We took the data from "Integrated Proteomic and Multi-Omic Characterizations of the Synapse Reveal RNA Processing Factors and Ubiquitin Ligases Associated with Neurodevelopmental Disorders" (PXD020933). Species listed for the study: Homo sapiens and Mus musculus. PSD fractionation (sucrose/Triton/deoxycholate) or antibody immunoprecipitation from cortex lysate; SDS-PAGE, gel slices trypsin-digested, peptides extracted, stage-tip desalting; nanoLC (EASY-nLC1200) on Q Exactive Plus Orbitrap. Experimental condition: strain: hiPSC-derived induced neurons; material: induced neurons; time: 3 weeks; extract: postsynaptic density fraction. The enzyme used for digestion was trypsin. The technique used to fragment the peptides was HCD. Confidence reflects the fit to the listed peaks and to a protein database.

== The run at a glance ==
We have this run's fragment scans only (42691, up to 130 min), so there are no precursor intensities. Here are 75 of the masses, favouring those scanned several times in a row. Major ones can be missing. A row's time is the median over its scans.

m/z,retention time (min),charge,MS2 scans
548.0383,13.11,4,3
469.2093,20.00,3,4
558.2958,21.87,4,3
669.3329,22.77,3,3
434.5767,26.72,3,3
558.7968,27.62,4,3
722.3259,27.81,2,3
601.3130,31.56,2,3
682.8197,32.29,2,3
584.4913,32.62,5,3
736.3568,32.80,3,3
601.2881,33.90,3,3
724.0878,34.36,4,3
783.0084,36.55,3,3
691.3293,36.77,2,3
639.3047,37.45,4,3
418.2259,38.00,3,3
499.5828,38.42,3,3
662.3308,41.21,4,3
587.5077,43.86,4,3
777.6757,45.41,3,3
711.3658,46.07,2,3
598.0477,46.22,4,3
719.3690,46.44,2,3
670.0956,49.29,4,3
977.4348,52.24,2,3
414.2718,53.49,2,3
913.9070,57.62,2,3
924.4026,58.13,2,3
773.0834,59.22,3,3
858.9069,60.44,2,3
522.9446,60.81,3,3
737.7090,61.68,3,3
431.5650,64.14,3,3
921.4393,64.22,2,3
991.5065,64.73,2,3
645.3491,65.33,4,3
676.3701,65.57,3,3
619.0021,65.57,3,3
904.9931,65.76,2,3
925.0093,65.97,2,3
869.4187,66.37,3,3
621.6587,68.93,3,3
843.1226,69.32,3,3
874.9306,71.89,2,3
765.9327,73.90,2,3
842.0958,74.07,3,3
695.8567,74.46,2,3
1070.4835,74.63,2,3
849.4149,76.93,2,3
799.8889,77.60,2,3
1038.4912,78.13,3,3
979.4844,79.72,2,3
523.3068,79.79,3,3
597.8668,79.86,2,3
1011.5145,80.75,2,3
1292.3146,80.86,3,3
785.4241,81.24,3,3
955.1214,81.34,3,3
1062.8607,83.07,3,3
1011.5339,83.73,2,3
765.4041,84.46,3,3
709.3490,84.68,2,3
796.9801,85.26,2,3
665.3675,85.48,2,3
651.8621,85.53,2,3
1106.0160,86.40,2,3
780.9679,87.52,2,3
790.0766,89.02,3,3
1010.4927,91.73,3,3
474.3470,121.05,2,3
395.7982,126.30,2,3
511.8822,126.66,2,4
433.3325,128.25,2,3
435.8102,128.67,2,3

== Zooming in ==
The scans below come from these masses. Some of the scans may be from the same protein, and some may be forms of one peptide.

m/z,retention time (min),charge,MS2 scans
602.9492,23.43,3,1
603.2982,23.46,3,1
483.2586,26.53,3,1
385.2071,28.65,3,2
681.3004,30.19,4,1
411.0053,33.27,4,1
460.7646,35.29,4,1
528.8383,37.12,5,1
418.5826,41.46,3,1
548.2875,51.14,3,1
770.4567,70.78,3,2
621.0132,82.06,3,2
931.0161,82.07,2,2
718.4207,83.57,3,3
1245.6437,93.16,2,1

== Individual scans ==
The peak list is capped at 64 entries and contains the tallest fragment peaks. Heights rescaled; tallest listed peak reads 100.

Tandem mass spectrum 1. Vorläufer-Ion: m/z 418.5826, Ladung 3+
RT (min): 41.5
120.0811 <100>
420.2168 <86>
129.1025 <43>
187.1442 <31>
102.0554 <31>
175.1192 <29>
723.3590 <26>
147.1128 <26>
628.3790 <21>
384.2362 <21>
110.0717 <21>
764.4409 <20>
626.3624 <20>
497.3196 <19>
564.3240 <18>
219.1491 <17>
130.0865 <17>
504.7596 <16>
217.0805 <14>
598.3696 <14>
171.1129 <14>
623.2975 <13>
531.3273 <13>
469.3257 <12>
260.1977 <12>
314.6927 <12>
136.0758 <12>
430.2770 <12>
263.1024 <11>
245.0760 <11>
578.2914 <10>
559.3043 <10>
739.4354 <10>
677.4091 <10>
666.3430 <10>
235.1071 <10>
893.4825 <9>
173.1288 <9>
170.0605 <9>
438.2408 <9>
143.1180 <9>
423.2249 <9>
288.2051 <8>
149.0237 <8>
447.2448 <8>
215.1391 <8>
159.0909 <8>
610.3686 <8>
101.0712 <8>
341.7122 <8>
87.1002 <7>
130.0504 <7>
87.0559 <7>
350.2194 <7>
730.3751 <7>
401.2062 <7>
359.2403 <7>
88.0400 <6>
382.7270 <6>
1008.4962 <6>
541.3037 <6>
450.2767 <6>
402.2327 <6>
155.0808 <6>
Best hit: RGLGLEPTALAR (99%)
Source protein: Immunity-related GTPase family Q protein (IRGQ, Q8WZA9)
Ions assigned: Imm-E (102.0554); y1+ (175.1192); y6++ (314.6927); y3+ (359.2403); b4+ (384.2362); y4+ (430.2770); a5+ (469.3257); b5+ (497.3196); y5+ (531.3273); a6+ (598.3696); y6-H2O+ (610.3686); b6+ (626.3624); y6+ (628.3790)
Likely also present: VFDESLNFRK, charge 3, m/z 418.89; its peaks: y1+ (147.1128); y4+ (564.3240); y5+ (677.4091); y6+ (764.4409); y7+ (893.4825)

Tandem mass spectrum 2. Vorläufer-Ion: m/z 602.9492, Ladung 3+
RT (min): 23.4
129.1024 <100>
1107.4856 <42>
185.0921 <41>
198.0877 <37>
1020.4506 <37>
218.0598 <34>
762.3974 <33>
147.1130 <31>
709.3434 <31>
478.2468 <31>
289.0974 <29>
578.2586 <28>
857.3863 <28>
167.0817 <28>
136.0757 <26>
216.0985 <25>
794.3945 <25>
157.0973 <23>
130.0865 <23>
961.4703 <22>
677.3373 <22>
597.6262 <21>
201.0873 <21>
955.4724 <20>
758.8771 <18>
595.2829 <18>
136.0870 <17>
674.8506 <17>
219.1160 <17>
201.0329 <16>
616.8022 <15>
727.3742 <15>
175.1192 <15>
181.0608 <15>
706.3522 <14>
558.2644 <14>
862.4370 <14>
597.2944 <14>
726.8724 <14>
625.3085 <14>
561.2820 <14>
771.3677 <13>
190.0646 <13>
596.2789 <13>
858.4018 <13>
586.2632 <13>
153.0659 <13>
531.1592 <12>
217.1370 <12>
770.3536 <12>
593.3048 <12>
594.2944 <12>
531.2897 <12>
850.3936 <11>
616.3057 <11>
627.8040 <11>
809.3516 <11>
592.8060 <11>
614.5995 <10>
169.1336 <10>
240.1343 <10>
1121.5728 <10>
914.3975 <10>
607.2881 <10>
Best hit: (pyro)-QM(ox)AEVQSTAGVKPSC(cam)SK (90%)
Source protein: Isoform 2a of Neurexin-1 (NRXN1, Q9ULB1-2) (or a close relative)
Ions assigned: y1-H2O+ (129.1024); y1-NH3+ (130.0865); y1+ (147.1130); y11++ (561.2820); y5+ (578.2586); y12-H2O++ (616.3057); y12-NH3++ (616.8022); y12++ (625.3085); y13++ (674.8506); y6+ (706.3522); y8+ (862.4370); y11+ (1121.5728)

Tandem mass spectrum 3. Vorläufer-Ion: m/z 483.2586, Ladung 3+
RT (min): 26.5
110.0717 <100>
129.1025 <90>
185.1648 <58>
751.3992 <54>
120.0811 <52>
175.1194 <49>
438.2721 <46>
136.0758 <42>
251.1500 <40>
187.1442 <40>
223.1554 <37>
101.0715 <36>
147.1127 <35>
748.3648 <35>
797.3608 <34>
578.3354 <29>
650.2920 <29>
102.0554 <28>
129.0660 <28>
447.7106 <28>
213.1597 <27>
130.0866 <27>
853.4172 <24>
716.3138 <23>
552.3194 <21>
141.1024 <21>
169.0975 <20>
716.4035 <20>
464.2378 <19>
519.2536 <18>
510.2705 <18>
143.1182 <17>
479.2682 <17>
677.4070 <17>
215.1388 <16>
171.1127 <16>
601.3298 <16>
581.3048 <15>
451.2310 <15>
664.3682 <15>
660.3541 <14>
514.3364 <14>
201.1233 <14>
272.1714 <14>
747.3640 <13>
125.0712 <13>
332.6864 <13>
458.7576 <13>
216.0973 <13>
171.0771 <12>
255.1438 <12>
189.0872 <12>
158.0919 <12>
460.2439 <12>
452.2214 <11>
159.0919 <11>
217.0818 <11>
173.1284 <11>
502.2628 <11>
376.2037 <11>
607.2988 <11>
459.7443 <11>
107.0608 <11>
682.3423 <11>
Best hit: AGSEGLQQVVGM(ox)KK (99%)
Source protein: Immunity-related GTPase family Q protein (IRGQ, Q8WZA9)
Ions assigned: a2+ (101.0715); Imm-E (102.0554); b2+ (129.0660); y1-H2O+ (129.1025); y1-NH3+ (130.0866); y1+ (147.1127); b3+ (216.0973); y8-NH3++ (458.7576); y4+ (479.2682); y5-CH4SO+ (514.3364); y10++ (552.3194); y5+ (578.3354); y12++ (660.3541); y6+ (677.4070); b9-NH3+ (853.4172)

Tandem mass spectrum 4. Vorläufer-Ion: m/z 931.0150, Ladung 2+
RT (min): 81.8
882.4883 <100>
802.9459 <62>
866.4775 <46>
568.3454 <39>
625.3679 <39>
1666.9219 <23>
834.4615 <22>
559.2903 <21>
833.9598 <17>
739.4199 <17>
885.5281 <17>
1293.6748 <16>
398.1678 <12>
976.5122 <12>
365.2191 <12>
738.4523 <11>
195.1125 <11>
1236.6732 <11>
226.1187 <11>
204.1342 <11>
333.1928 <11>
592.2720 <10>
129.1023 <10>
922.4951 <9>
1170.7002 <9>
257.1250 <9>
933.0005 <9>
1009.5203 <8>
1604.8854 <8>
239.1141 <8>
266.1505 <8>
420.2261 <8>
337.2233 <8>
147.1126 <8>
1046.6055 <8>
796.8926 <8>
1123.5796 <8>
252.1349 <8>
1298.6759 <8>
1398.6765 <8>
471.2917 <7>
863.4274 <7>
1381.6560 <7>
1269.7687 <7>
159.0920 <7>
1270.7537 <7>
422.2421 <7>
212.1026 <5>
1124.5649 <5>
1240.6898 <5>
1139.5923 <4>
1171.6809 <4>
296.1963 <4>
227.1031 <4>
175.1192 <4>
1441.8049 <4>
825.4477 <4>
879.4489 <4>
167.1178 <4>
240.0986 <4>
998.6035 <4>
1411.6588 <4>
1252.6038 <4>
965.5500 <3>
Best hit: PPPQGDVTALFLGPPGLGK (99%)
Source protein: Immunity-related GTPase family Q protein (IRGQ, Q8WZA9)
Ions assigned: y1-H2O+ (129.1023); y1+ (147.1126); a2+ (167.1178); b2+ (195.1125); y2+ (204.1342); int(PQ) (226.1187); int(GPP) (252.1349); int(LGPP) (365.2191); int(PQGD) (398.1678); b4+ (420.2261); int(PPGLG) (422.2421); y5+ (471.2917); y6+ (568.3454); b6+ (592.2720); y7+ (625.3679); y8+ (738.4523); y17-NH3++ (825.4477); y17++ (833.9598); y17++ 13C (834.4615); b9+ (863.4274); y18++ (882.4883); y9+ (885.5281); parent-NH3++ (922.4951); b10+ (976.5122); y10+ (998.6035); b11+ (1123.5796); y12+ (1170.7002); b12+ (1236.6732); y13+ (1269.7687); b13+ (1293.6748); y15+ (1441.8049); y17+ (1666.9219)

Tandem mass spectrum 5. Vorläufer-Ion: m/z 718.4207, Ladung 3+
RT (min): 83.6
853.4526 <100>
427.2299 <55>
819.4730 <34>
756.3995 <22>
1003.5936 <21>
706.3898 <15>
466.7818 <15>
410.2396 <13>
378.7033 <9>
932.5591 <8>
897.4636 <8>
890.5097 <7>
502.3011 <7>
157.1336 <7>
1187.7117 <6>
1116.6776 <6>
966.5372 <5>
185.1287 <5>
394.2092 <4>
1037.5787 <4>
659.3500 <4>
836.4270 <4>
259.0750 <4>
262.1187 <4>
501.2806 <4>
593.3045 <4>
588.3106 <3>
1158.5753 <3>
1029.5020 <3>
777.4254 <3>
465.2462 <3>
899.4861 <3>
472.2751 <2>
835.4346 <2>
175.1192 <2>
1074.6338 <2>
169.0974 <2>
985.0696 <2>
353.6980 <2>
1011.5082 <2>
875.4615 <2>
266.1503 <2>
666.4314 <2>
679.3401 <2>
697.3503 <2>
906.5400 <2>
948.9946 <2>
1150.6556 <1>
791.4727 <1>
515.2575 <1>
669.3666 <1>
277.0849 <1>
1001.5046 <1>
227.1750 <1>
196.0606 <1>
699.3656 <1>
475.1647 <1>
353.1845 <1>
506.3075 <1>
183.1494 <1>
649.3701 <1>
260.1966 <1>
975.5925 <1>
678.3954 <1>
Best hit: ALPPAQAGALLLALPPASPSAAR (99%)
Source protein: Immunity-related GTPase family Q protein (IRGQ, Q8WZA9)
Ions assigned: a2+ (157.1336); int(PA) (169.0974); y1+ (175.1192); b2+ (185.1287); int(LL) (227.1750); int(PPA) (266.1503); int(PPAS) (353.1845); y8++ (378.7033); int(PPAQ) (394.2092); y9++ (427.2299); int(PPAQA) (465.2462); y5+ (501.2806); y6+ (588.3106); b7+ (649.3701); y7+ (659.3500); a8+ (678.3954); b8+ (706.3898); y8+ (756.3995); b9+ (777.4254); y9-H2O+ (835.4346); y9-NH3+ (836.4270); y9+ (853.4526); b10+ (890.5097); y10+ (966.5372); a11+ (975.5925); y21++ (985.0696); b11+ (1003.5936); y11+ (1037.5787); b12+ (1116.6776); y12+ (1150.6556); b13+ (1187.7117)

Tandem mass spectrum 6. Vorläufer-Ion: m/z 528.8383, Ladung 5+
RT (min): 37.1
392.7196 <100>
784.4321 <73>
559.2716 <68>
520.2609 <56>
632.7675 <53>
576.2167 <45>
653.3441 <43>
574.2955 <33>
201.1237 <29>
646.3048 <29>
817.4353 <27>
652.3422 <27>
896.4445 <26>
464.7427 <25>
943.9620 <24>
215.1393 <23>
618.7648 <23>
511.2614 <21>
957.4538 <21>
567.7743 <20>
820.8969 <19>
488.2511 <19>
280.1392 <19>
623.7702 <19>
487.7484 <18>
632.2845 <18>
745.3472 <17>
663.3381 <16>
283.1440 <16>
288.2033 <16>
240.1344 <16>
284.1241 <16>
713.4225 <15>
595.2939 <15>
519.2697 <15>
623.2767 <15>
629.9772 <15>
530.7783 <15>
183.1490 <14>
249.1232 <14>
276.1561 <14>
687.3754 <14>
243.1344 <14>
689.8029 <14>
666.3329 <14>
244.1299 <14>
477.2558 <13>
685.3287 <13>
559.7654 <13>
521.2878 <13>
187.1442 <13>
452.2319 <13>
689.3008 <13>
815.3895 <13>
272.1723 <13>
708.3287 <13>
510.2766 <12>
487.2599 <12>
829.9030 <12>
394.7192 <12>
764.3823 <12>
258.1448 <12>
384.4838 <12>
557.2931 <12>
Best hit: (fo)-VHKEC(cam)C(cam)HGDLLEC(cam)ADDRADLAK (35%)
Source protein: Albumin (ALB, P02769, Bos taurus), a common contaminant, if the peptide is right
Ions assigned: y2-NH3+ (201.1237); b9+++ (384.4838); y7++ (394.7192); y8++ (452.2319); y9++ (487.7484); y9++ 13C (488.2511); y10++ (567.7743); b9++ (576.2167); y11-H2O++ (623.2767); b10-H2O++ (623.7702); y11++ (632.2845); b10++ (632.7675); b11++ (689.3008); b11++ 13C (689.8029); y9-NH3+ (957.4538)

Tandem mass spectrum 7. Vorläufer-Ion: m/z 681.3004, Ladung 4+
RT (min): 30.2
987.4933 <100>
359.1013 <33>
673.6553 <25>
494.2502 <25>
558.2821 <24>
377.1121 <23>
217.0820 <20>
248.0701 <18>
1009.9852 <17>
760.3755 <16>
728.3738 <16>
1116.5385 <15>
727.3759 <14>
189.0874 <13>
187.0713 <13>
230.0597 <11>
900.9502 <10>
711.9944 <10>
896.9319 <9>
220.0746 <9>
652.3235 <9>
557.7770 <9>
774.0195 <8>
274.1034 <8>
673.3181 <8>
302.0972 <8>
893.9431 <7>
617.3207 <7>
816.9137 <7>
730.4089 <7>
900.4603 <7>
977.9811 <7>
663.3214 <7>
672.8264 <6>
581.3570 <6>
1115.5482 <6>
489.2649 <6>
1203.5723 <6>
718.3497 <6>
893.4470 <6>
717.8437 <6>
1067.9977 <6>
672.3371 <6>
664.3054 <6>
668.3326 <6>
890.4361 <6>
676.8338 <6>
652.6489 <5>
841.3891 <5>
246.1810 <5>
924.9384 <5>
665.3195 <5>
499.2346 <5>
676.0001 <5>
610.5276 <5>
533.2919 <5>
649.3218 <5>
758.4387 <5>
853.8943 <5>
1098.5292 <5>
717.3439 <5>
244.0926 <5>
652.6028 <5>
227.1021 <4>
Best hit: TDGEGEDPEC(cam)LGEGKM(ox)ENPKGESLK (90%)
Source protein: Immunity-related GTPase family Q protein (IRGQ, Q8WZA9)
Ions assigned: a2+ (189.0874); b2+ (217.0820); int(GEG) (244.0926); b3+ (274.1034); int(DGE) (302.0972); y5+ (533.2919); y18+++ (673.6553); y19+++ (711.9944); y14-CH4SO++ (728.3738); y7+ (758.4387); y14++ (760.3755); y21+++ (774.0195); y15++ (816.9137); y16++ (896.9319); y18-CH4SO++ (977.9811); y18++ (1009.9852)

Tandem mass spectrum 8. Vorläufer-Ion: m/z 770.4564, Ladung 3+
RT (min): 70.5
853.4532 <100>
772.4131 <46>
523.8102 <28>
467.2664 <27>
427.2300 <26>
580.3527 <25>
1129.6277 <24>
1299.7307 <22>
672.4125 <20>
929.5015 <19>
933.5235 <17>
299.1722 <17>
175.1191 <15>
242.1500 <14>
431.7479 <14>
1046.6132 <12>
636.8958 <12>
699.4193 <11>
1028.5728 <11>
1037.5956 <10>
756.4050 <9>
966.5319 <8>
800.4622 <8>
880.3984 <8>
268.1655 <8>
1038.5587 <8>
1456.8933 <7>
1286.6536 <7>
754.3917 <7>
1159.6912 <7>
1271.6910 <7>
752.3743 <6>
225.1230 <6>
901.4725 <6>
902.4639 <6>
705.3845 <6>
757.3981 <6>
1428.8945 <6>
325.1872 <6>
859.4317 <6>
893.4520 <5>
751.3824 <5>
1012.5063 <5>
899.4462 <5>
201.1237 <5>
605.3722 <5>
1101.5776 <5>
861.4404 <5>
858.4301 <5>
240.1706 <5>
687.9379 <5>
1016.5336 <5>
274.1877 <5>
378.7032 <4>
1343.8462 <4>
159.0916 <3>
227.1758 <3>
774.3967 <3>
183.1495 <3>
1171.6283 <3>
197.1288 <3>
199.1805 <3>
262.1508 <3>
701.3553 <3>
Against scan 5, the neutral mass is about 156.11 Da heavier. Recurring here: that scan's y1+, y8+, y8++, y9+, y9++ and y10+. Moved by the same mass: scan 5's b9+ to 933.5235 (b10+ here), b10+ to 1046.6132 (b11+ here), b11+ to 1159.6912 (b12+ here).
Best hit: RALPPAQAGALLLALPPASPSAAR (90%)
Source protein: Immunity-related GTPase family Q protein (IRGQ, Q8WZA9)
Ions assigned: y1+ (175.1191); int(LL-CO) (199.1805); int(LL) (227.1758); int(GAL) (242.1500); y8++ (378.7032); y9++ (427.2300); b9++ (431.7479); b10++ (467.2664); b11++ (523.8102); b12++ (580.3527); b13++ (636.8958); b14++ (672.4125); y8+ (756.4050); y9+ (853.4532); b10+ (933.5235); y10+ (966.5319); b11+ (1046.6132); b12+ (1159.6912); b15+ (1456.8933)

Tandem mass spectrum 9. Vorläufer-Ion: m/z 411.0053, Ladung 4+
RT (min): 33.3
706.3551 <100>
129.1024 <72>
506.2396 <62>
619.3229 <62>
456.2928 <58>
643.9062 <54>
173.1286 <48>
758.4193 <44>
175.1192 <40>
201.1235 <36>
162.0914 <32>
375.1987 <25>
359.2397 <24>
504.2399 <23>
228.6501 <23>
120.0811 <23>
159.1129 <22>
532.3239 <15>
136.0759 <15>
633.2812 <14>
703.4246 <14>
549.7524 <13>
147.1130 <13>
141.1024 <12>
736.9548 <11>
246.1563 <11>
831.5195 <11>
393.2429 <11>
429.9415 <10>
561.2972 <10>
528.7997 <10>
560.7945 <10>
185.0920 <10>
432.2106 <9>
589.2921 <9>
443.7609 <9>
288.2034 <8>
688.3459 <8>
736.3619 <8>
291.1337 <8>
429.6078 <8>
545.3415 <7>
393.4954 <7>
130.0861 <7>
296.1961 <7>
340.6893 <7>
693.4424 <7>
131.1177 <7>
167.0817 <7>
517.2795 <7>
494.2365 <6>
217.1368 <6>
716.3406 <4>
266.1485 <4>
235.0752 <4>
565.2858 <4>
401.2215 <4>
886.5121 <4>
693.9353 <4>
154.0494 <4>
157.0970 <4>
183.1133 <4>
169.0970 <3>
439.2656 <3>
Best hit: APSVPARPLPAKPALR (90%)
Source protein: Disintegrin and metalloproteinase domain-containing protein 12 (ADAM12, O43184)
Ions assigned: a2+ (141.1024); b2+ (169.0970); y1+ (175.1192); y4++ (228.6501); y2+ (288.2034); y3+ (359.2397); y15++++ (393.2429); y15++++ 13C (393.4954); y12+++ (429.6078); y12+++ 13C (429.9415); y4-NH3+ (439.2656); y4+ (456.2928); y12++ (643.9062); y13++ (693.4424); y14++ (736.9548)

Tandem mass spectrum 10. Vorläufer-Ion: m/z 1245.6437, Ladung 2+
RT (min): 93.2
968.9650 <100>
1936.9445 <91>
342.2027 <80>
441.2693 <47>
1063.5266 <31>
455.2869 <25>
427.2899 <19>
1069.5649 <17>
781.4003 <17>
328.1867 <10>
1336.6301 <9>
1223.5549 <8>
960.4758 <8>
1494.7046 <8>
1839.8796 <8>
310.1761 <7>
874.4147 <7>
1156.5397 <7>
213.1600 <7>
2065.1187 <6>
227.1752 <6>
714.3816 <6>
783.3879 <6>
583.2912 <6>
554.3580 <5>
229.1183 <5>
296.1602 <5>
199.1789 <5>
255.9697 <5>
Best hit: ILDIVPPTFSALC(cam)PANPTC(cam)IYK (99%)
Source protein: Nuclear cap-binding protein subunit 1 (NCBP1, Q09161)
Ions assigned: a2+ (199.1789); int(IV) (213.1600); b2+ (227.1752); int(LD) (229.1183); int(PPT) (296.1602); y2+ (310.1761); int(DIV) (328.1867); b3+ (342.2027); a4+ (427.2899); int(LDIV) (441.2693); b4+ (455.2869); b5+ (554.3580); y4+ (583.2912); y6+ (781.4003); y17++ (968.9650); y9+ (1063.5266); y10+ (1223.5549); y11+ (1336.6301); y13+ (1494.7046); y16+ (1839.8796); y17+ (1936.9445)

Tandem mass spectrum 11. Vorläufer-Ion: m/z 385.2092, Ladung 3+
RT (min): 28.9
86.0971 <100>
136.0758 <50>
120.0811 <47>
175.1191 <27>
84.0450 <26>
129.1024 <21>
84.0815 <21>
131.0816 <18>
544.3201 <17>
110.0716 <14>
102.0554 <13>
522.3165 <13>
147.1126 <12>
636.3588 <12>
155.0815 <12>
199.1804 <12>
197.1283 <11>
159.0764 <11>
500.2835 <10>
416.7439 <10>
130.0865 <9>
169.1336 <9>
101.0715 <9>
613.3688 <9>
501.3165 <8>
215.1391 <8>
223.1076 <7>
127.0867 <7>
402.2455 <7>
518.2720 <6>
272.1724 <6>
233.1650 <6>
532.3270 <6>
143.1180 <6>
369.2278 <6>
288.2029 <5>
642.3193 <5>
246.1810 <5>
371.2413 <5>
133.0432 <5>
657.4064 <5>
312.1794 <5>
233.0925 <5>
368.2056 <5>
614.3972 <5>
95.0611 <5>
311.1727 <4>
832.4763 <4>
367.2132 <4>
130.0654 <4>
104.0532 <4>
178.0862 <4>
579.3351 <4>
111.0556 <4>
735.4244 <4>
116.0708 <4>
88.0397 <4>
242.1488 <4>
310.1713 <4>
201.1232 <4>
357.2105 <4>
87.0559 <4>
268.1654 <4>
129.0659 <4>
Best hit: YSAPVNPHLR (99%)
Source protein: MAM domain-containing glycosylphosphatidylinositol anchor protein 2 (MDGA2, Q7Z553)
Ions assigned: Imm-L/I (86.0971); Imm-N (87.0559); Imm-H (110.0716); Imm-Y (136.0758); y1+ (175.1191); a2+ (223.1076); b2-H2O+ (233.0925); int(APV) (268.1654); y2+ (288.2029); y5-NH3++ (310.1713); int(PVN) (311.1727); y7++ (416.7439); y4+ (522.3165); y5+ (636.3588); y6+ (735.4244); y7+ (832.4763)

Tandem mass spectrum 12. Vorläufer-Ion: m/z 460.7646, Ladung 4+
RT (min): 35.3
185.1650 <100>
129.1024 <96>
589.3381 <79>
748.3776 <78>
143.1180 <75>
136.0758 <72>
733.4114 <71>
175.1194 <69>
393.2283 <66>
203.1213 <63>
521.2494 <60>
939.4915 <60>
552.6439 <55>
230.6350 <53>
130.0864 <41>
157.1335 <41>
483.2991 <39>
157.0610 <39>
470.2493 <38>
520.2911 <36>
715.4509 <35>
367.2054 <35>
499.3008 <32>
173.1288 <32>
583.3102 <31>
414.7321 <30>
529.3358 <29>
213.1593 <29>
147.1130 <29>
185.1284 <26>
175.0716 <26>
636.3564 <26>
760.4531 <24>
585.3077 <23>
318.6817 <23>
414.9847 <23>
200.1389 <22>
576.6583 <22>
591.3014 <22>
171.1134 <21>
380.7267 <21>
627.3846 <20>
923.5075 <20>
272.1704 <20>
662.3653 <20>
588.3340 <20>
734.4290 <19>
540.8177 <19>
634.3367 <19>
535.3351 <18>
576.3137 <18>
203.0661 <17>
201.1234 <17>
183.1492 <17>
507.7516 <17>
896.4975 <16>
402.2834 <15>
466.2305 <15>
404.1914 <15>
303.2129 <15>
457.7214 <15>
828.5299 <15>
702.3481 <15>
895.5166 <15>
Best hit: LAPLRPAPQYPHQVPR (99%)
Source protein: Disintegrin and metalloproteinase domain-containing protein 12 (ADAM12, O43184)
Ions assigned: Imm-Y (136.0758); a2+ (157.1335); y1+ (175.1194); b2+ (185.1284); y2+ (272.1704); y5++ (318.6817); y6++ (367.2054); y14++++ (414.7321); y14++++ 13C (414.9847); y4+ (499.3008); y13+++ (520.2911); int(PLRPA) (535.3351); y14+++ (552.6439); y15+++ (576.3137); y5+ (636.3564); b12-H2O++ (662.3653); y6+ (733.4114)

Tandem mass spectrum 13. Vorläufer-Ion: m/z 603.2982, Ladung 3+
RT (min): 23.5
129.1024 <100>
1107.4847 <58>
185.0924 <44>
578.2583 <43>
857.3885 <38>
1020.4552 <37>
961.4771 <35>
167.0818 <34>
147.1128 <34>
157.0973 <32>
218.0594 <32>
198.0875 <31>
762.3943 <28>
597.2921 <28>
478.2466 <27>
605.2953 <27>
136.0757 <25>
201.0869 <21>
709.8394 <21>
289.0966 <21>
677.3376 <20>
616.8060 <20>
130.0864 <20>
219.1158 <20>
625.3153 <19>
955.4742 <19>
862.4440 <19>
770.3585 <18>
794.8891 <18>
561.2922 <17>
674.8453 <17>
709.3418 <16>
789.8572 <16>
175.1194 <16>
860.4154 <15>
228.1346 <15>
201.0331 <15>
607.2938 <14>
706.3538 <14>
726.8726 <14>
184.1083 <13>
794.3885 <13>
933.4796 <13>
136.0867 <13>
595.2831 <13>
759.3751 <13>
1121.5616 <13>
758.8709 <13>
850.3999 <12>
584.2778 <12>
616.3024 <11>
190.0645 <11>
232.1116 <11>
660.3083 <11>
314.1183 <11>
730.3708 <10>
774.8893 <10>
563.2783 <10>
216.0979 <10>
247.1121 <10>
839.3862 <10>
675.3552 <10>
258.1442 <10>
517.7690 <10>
Relative to scan 2, this peptide measures about 1.05 Da heavier. The peaks in common include that scan's y1+, y5+, y6+, y8+, y11+, y11++, y12++ and y13++.
Best hit: QMAEVQSTAGVKPSC(cam)SK (99%)
Source protein: Isoform 2a of Neurexin-1 (NRXN1, Q9ULB1-2) (or a close relative)
Ions assigned: y1-H2O+ (129.1024); y1-NH3+ (130.0864); y1+ (147.1128); int(AGV) (228.1346); a2+ (232.1116); b3-NH3+ (314.1183); y10++ (517.7690); y11++ (561.2922); y5+ (578.2583); parent-H2O+++ (597.2921); b12-NH3++ (607.2938); y12-H2O++ (616.3024); y12-NH3++ (616.8060); y12++ (625.3153); y13++ (674.8453); y6+ (706.3538); y14-H2O++ (730.3708); y15++ (774.8893); b8-H2O+ (857.3885); y8+ (862.4440); y9+ (933.4796); y11+ (1121.5616)

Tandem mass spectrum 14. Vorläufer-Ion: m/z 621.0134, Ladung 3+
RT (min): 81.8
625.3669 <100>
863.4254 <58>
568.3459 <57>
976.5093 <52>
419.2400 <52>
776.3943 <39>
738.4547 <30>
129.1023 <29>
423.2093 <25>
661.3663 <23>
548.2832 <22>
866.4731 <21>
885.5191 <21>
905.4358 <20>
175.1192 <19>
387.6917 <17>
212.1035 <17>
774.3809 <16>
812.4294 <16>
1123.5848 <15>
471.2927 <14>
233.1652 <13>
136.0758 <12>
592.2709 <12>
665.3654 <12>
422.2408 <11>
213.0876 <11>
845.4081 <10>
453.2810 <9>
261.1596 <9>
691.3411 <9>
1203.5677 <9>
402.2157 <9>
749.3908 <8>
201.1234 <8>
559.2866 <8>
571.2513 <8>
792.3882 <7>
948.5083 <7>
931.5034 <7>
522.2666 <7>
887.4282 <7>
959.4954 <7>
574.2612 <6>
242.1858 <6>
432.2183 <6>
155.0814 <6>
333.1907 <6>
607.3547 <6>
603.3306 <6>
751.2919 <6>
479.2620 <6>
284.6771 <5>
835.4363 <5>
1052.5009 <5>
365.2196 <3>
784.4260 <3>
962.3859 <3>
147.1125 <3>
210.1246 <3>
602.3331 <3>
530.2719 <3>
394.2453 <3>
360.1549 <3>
Same neutral mass as scan 4, in a different charge state and at about the same time. Shared peaks include that scan's b10+, b11+, y1+, y5+, y6+, y7+, y8+ and y9+.
Best hit: PPPQGDVTALFLGPPGLGK (99%)
Source protein: Immunity-related GTPase family Q protein (IRGQ, Q8WZA9)
Ions assigned: y1-H2O+ (129.1023); y1+ (147.1125); int(GP) (155.0814); int(VT) (201.1234); int(LF-CO) (233.1652); int(LF) (261.1596); y6++ (284.6771); int(LGPP) (365.2196); b4-H2O+ (402.2157); int(PPGLG) (422.2408); y5+ (471.2927); y6+ (568.3459); b6-H2O+ (574.2612); b6+ (592.2709); y7+ (625.3669); b7+ (691.3411); y8+ (738.4547); b8-H2O+ (774.3809); b8+ (792.3882); a9+ (835.4363); b9-H2O+ (845.4081); b9+ (863.4254); y9+ (885.5191); b10+ (976.5093); b11+ (1123.5848)
Likely also present: KIPNPDFFEDLEPFR, charge 3, m/z 621.98; its peaks: y1+ (175.1192); b2+ (242.1858); y3+ (419.2400); b4+ (453.2810); y4+ (548.2832); y5+ (661.3663); b6+ (665.3654); y6+ (776.3943); b7+ (812.4294); y7+ (905.4358); b8+ (959.4954); y8+ (1052.5009); b10+ (1203.5677)

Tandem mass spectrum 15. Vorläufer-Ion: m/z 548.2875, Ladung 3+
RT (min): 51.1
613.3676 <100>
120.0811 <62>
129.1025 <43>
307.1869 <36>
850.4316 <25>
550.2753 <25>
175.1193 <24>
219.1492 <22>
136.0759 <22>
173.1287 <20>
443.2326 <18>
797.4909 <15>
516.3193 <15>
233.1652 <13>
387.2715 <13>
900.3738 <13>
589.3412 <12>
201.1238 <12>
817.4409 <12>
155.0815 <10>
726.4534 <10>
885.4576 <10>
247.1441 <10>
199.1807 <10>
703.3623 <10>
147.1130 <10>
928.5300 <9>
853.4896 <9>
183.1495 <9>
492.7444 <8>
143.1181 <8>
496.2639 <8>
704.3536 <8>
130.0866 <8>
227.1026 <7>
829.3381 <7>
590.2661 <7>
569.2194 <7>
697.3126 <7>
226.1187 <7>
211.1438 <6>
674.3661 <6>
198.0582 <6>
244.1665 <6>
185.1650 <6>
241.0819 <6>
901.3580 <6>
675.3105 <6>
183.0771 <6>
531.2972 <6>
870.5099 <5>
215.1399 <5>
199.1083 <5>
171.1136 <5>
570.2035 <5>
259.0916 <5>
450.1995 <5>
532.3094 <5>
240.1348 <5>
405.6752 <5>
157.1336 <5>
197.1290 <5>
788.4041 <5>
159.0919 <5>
Best hit: QAEEEKMALPELVR (99%)
Source protein: Ubiquitin carboxyl-terminal hydrolase 5 (USP5, P45974)
Ions assigned: y1+ (175.1193); b2-NH3+ (183.0771); y5++ (307.1869); y3+ (387.2715); b8-H2O++ (450.1995); y4+ (516.3193); b5-H2O+ (569.2194); b5-NH3+ (570.2035); y5+ (613.3676); b6-H2O+ (697.3126); y6+ (726.4534); y7+ (797.4909); b7-NH3+ (829.3381); b8-NH3+ (900.3738); y8+ (928.5300)

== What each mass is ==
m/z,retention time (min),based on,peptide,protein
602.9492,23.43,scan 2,(pyro)-QM(ox)AEVQSTAGVKPSC(cam)SK,NRXN1 (or a close relative)
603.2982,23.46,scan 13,QMAEVQSTAGVKPSC(cam)SK,NRXN1 (or a close relative)
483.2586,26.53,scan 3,AGSEGLQQVVGM(ox)KK,IRGQ
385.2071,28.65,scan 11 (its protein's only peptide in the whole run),YSAPVNPHLR,MDGA2 (rests on one peptide)
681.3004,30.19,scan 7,TDGEGEDPEC(cam)LGEGKM(ox)ENPKGESLK,IRGQ
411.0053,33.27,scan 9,APSVPARPLPAKPALR,ADAM12
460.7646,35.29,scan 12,LAPLRPAPQYPHQVPR,ADAM12
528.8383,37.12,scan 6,(fo)-VHKEC(cam)C(cam)HGDLLEC(cam)ADDRADLAK (only a guess),"ALB of Bos taurus, a contaminant, if the peptide is right"
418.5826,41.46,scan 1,RGLGLEPTALAR,IRGQ
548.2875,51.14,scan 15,QAEEEKMALPELVR,USP5
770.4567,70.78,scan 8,RALPPAQAGALLLALPPASPSAAR,IRGQ
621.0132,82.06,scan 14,PPPQGDVTALFLGPPGLGK,IRGQ
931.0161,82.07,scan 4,PPPQGDVTALFLGPPGLGK,IRGQ
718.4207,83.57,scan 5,ALPPAQAGALLLALPPASPSAAR,IRGQ
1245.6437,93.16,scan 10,ILDIVPPTFSALC(cam)PANPTC(cam)IYK,NCBP1

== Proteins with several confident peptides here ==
- Scans 1, 3, 4, 5, 7, 8 and 14: 6 peptides of Immunity-related GTPase family Q protein (IRGQ, Q8WZA9). These scans cover residues 2-20, 331-355, 389-402, 448-471 and 518-529 of its 623 residues.
- Scans 9 and 12: 2 peptides of Disintegrin and metalloproteinase domain-containing protein 12 (ADAM12, O43184). These scans cover residues 828-843 and 886-901 of its 909 residues.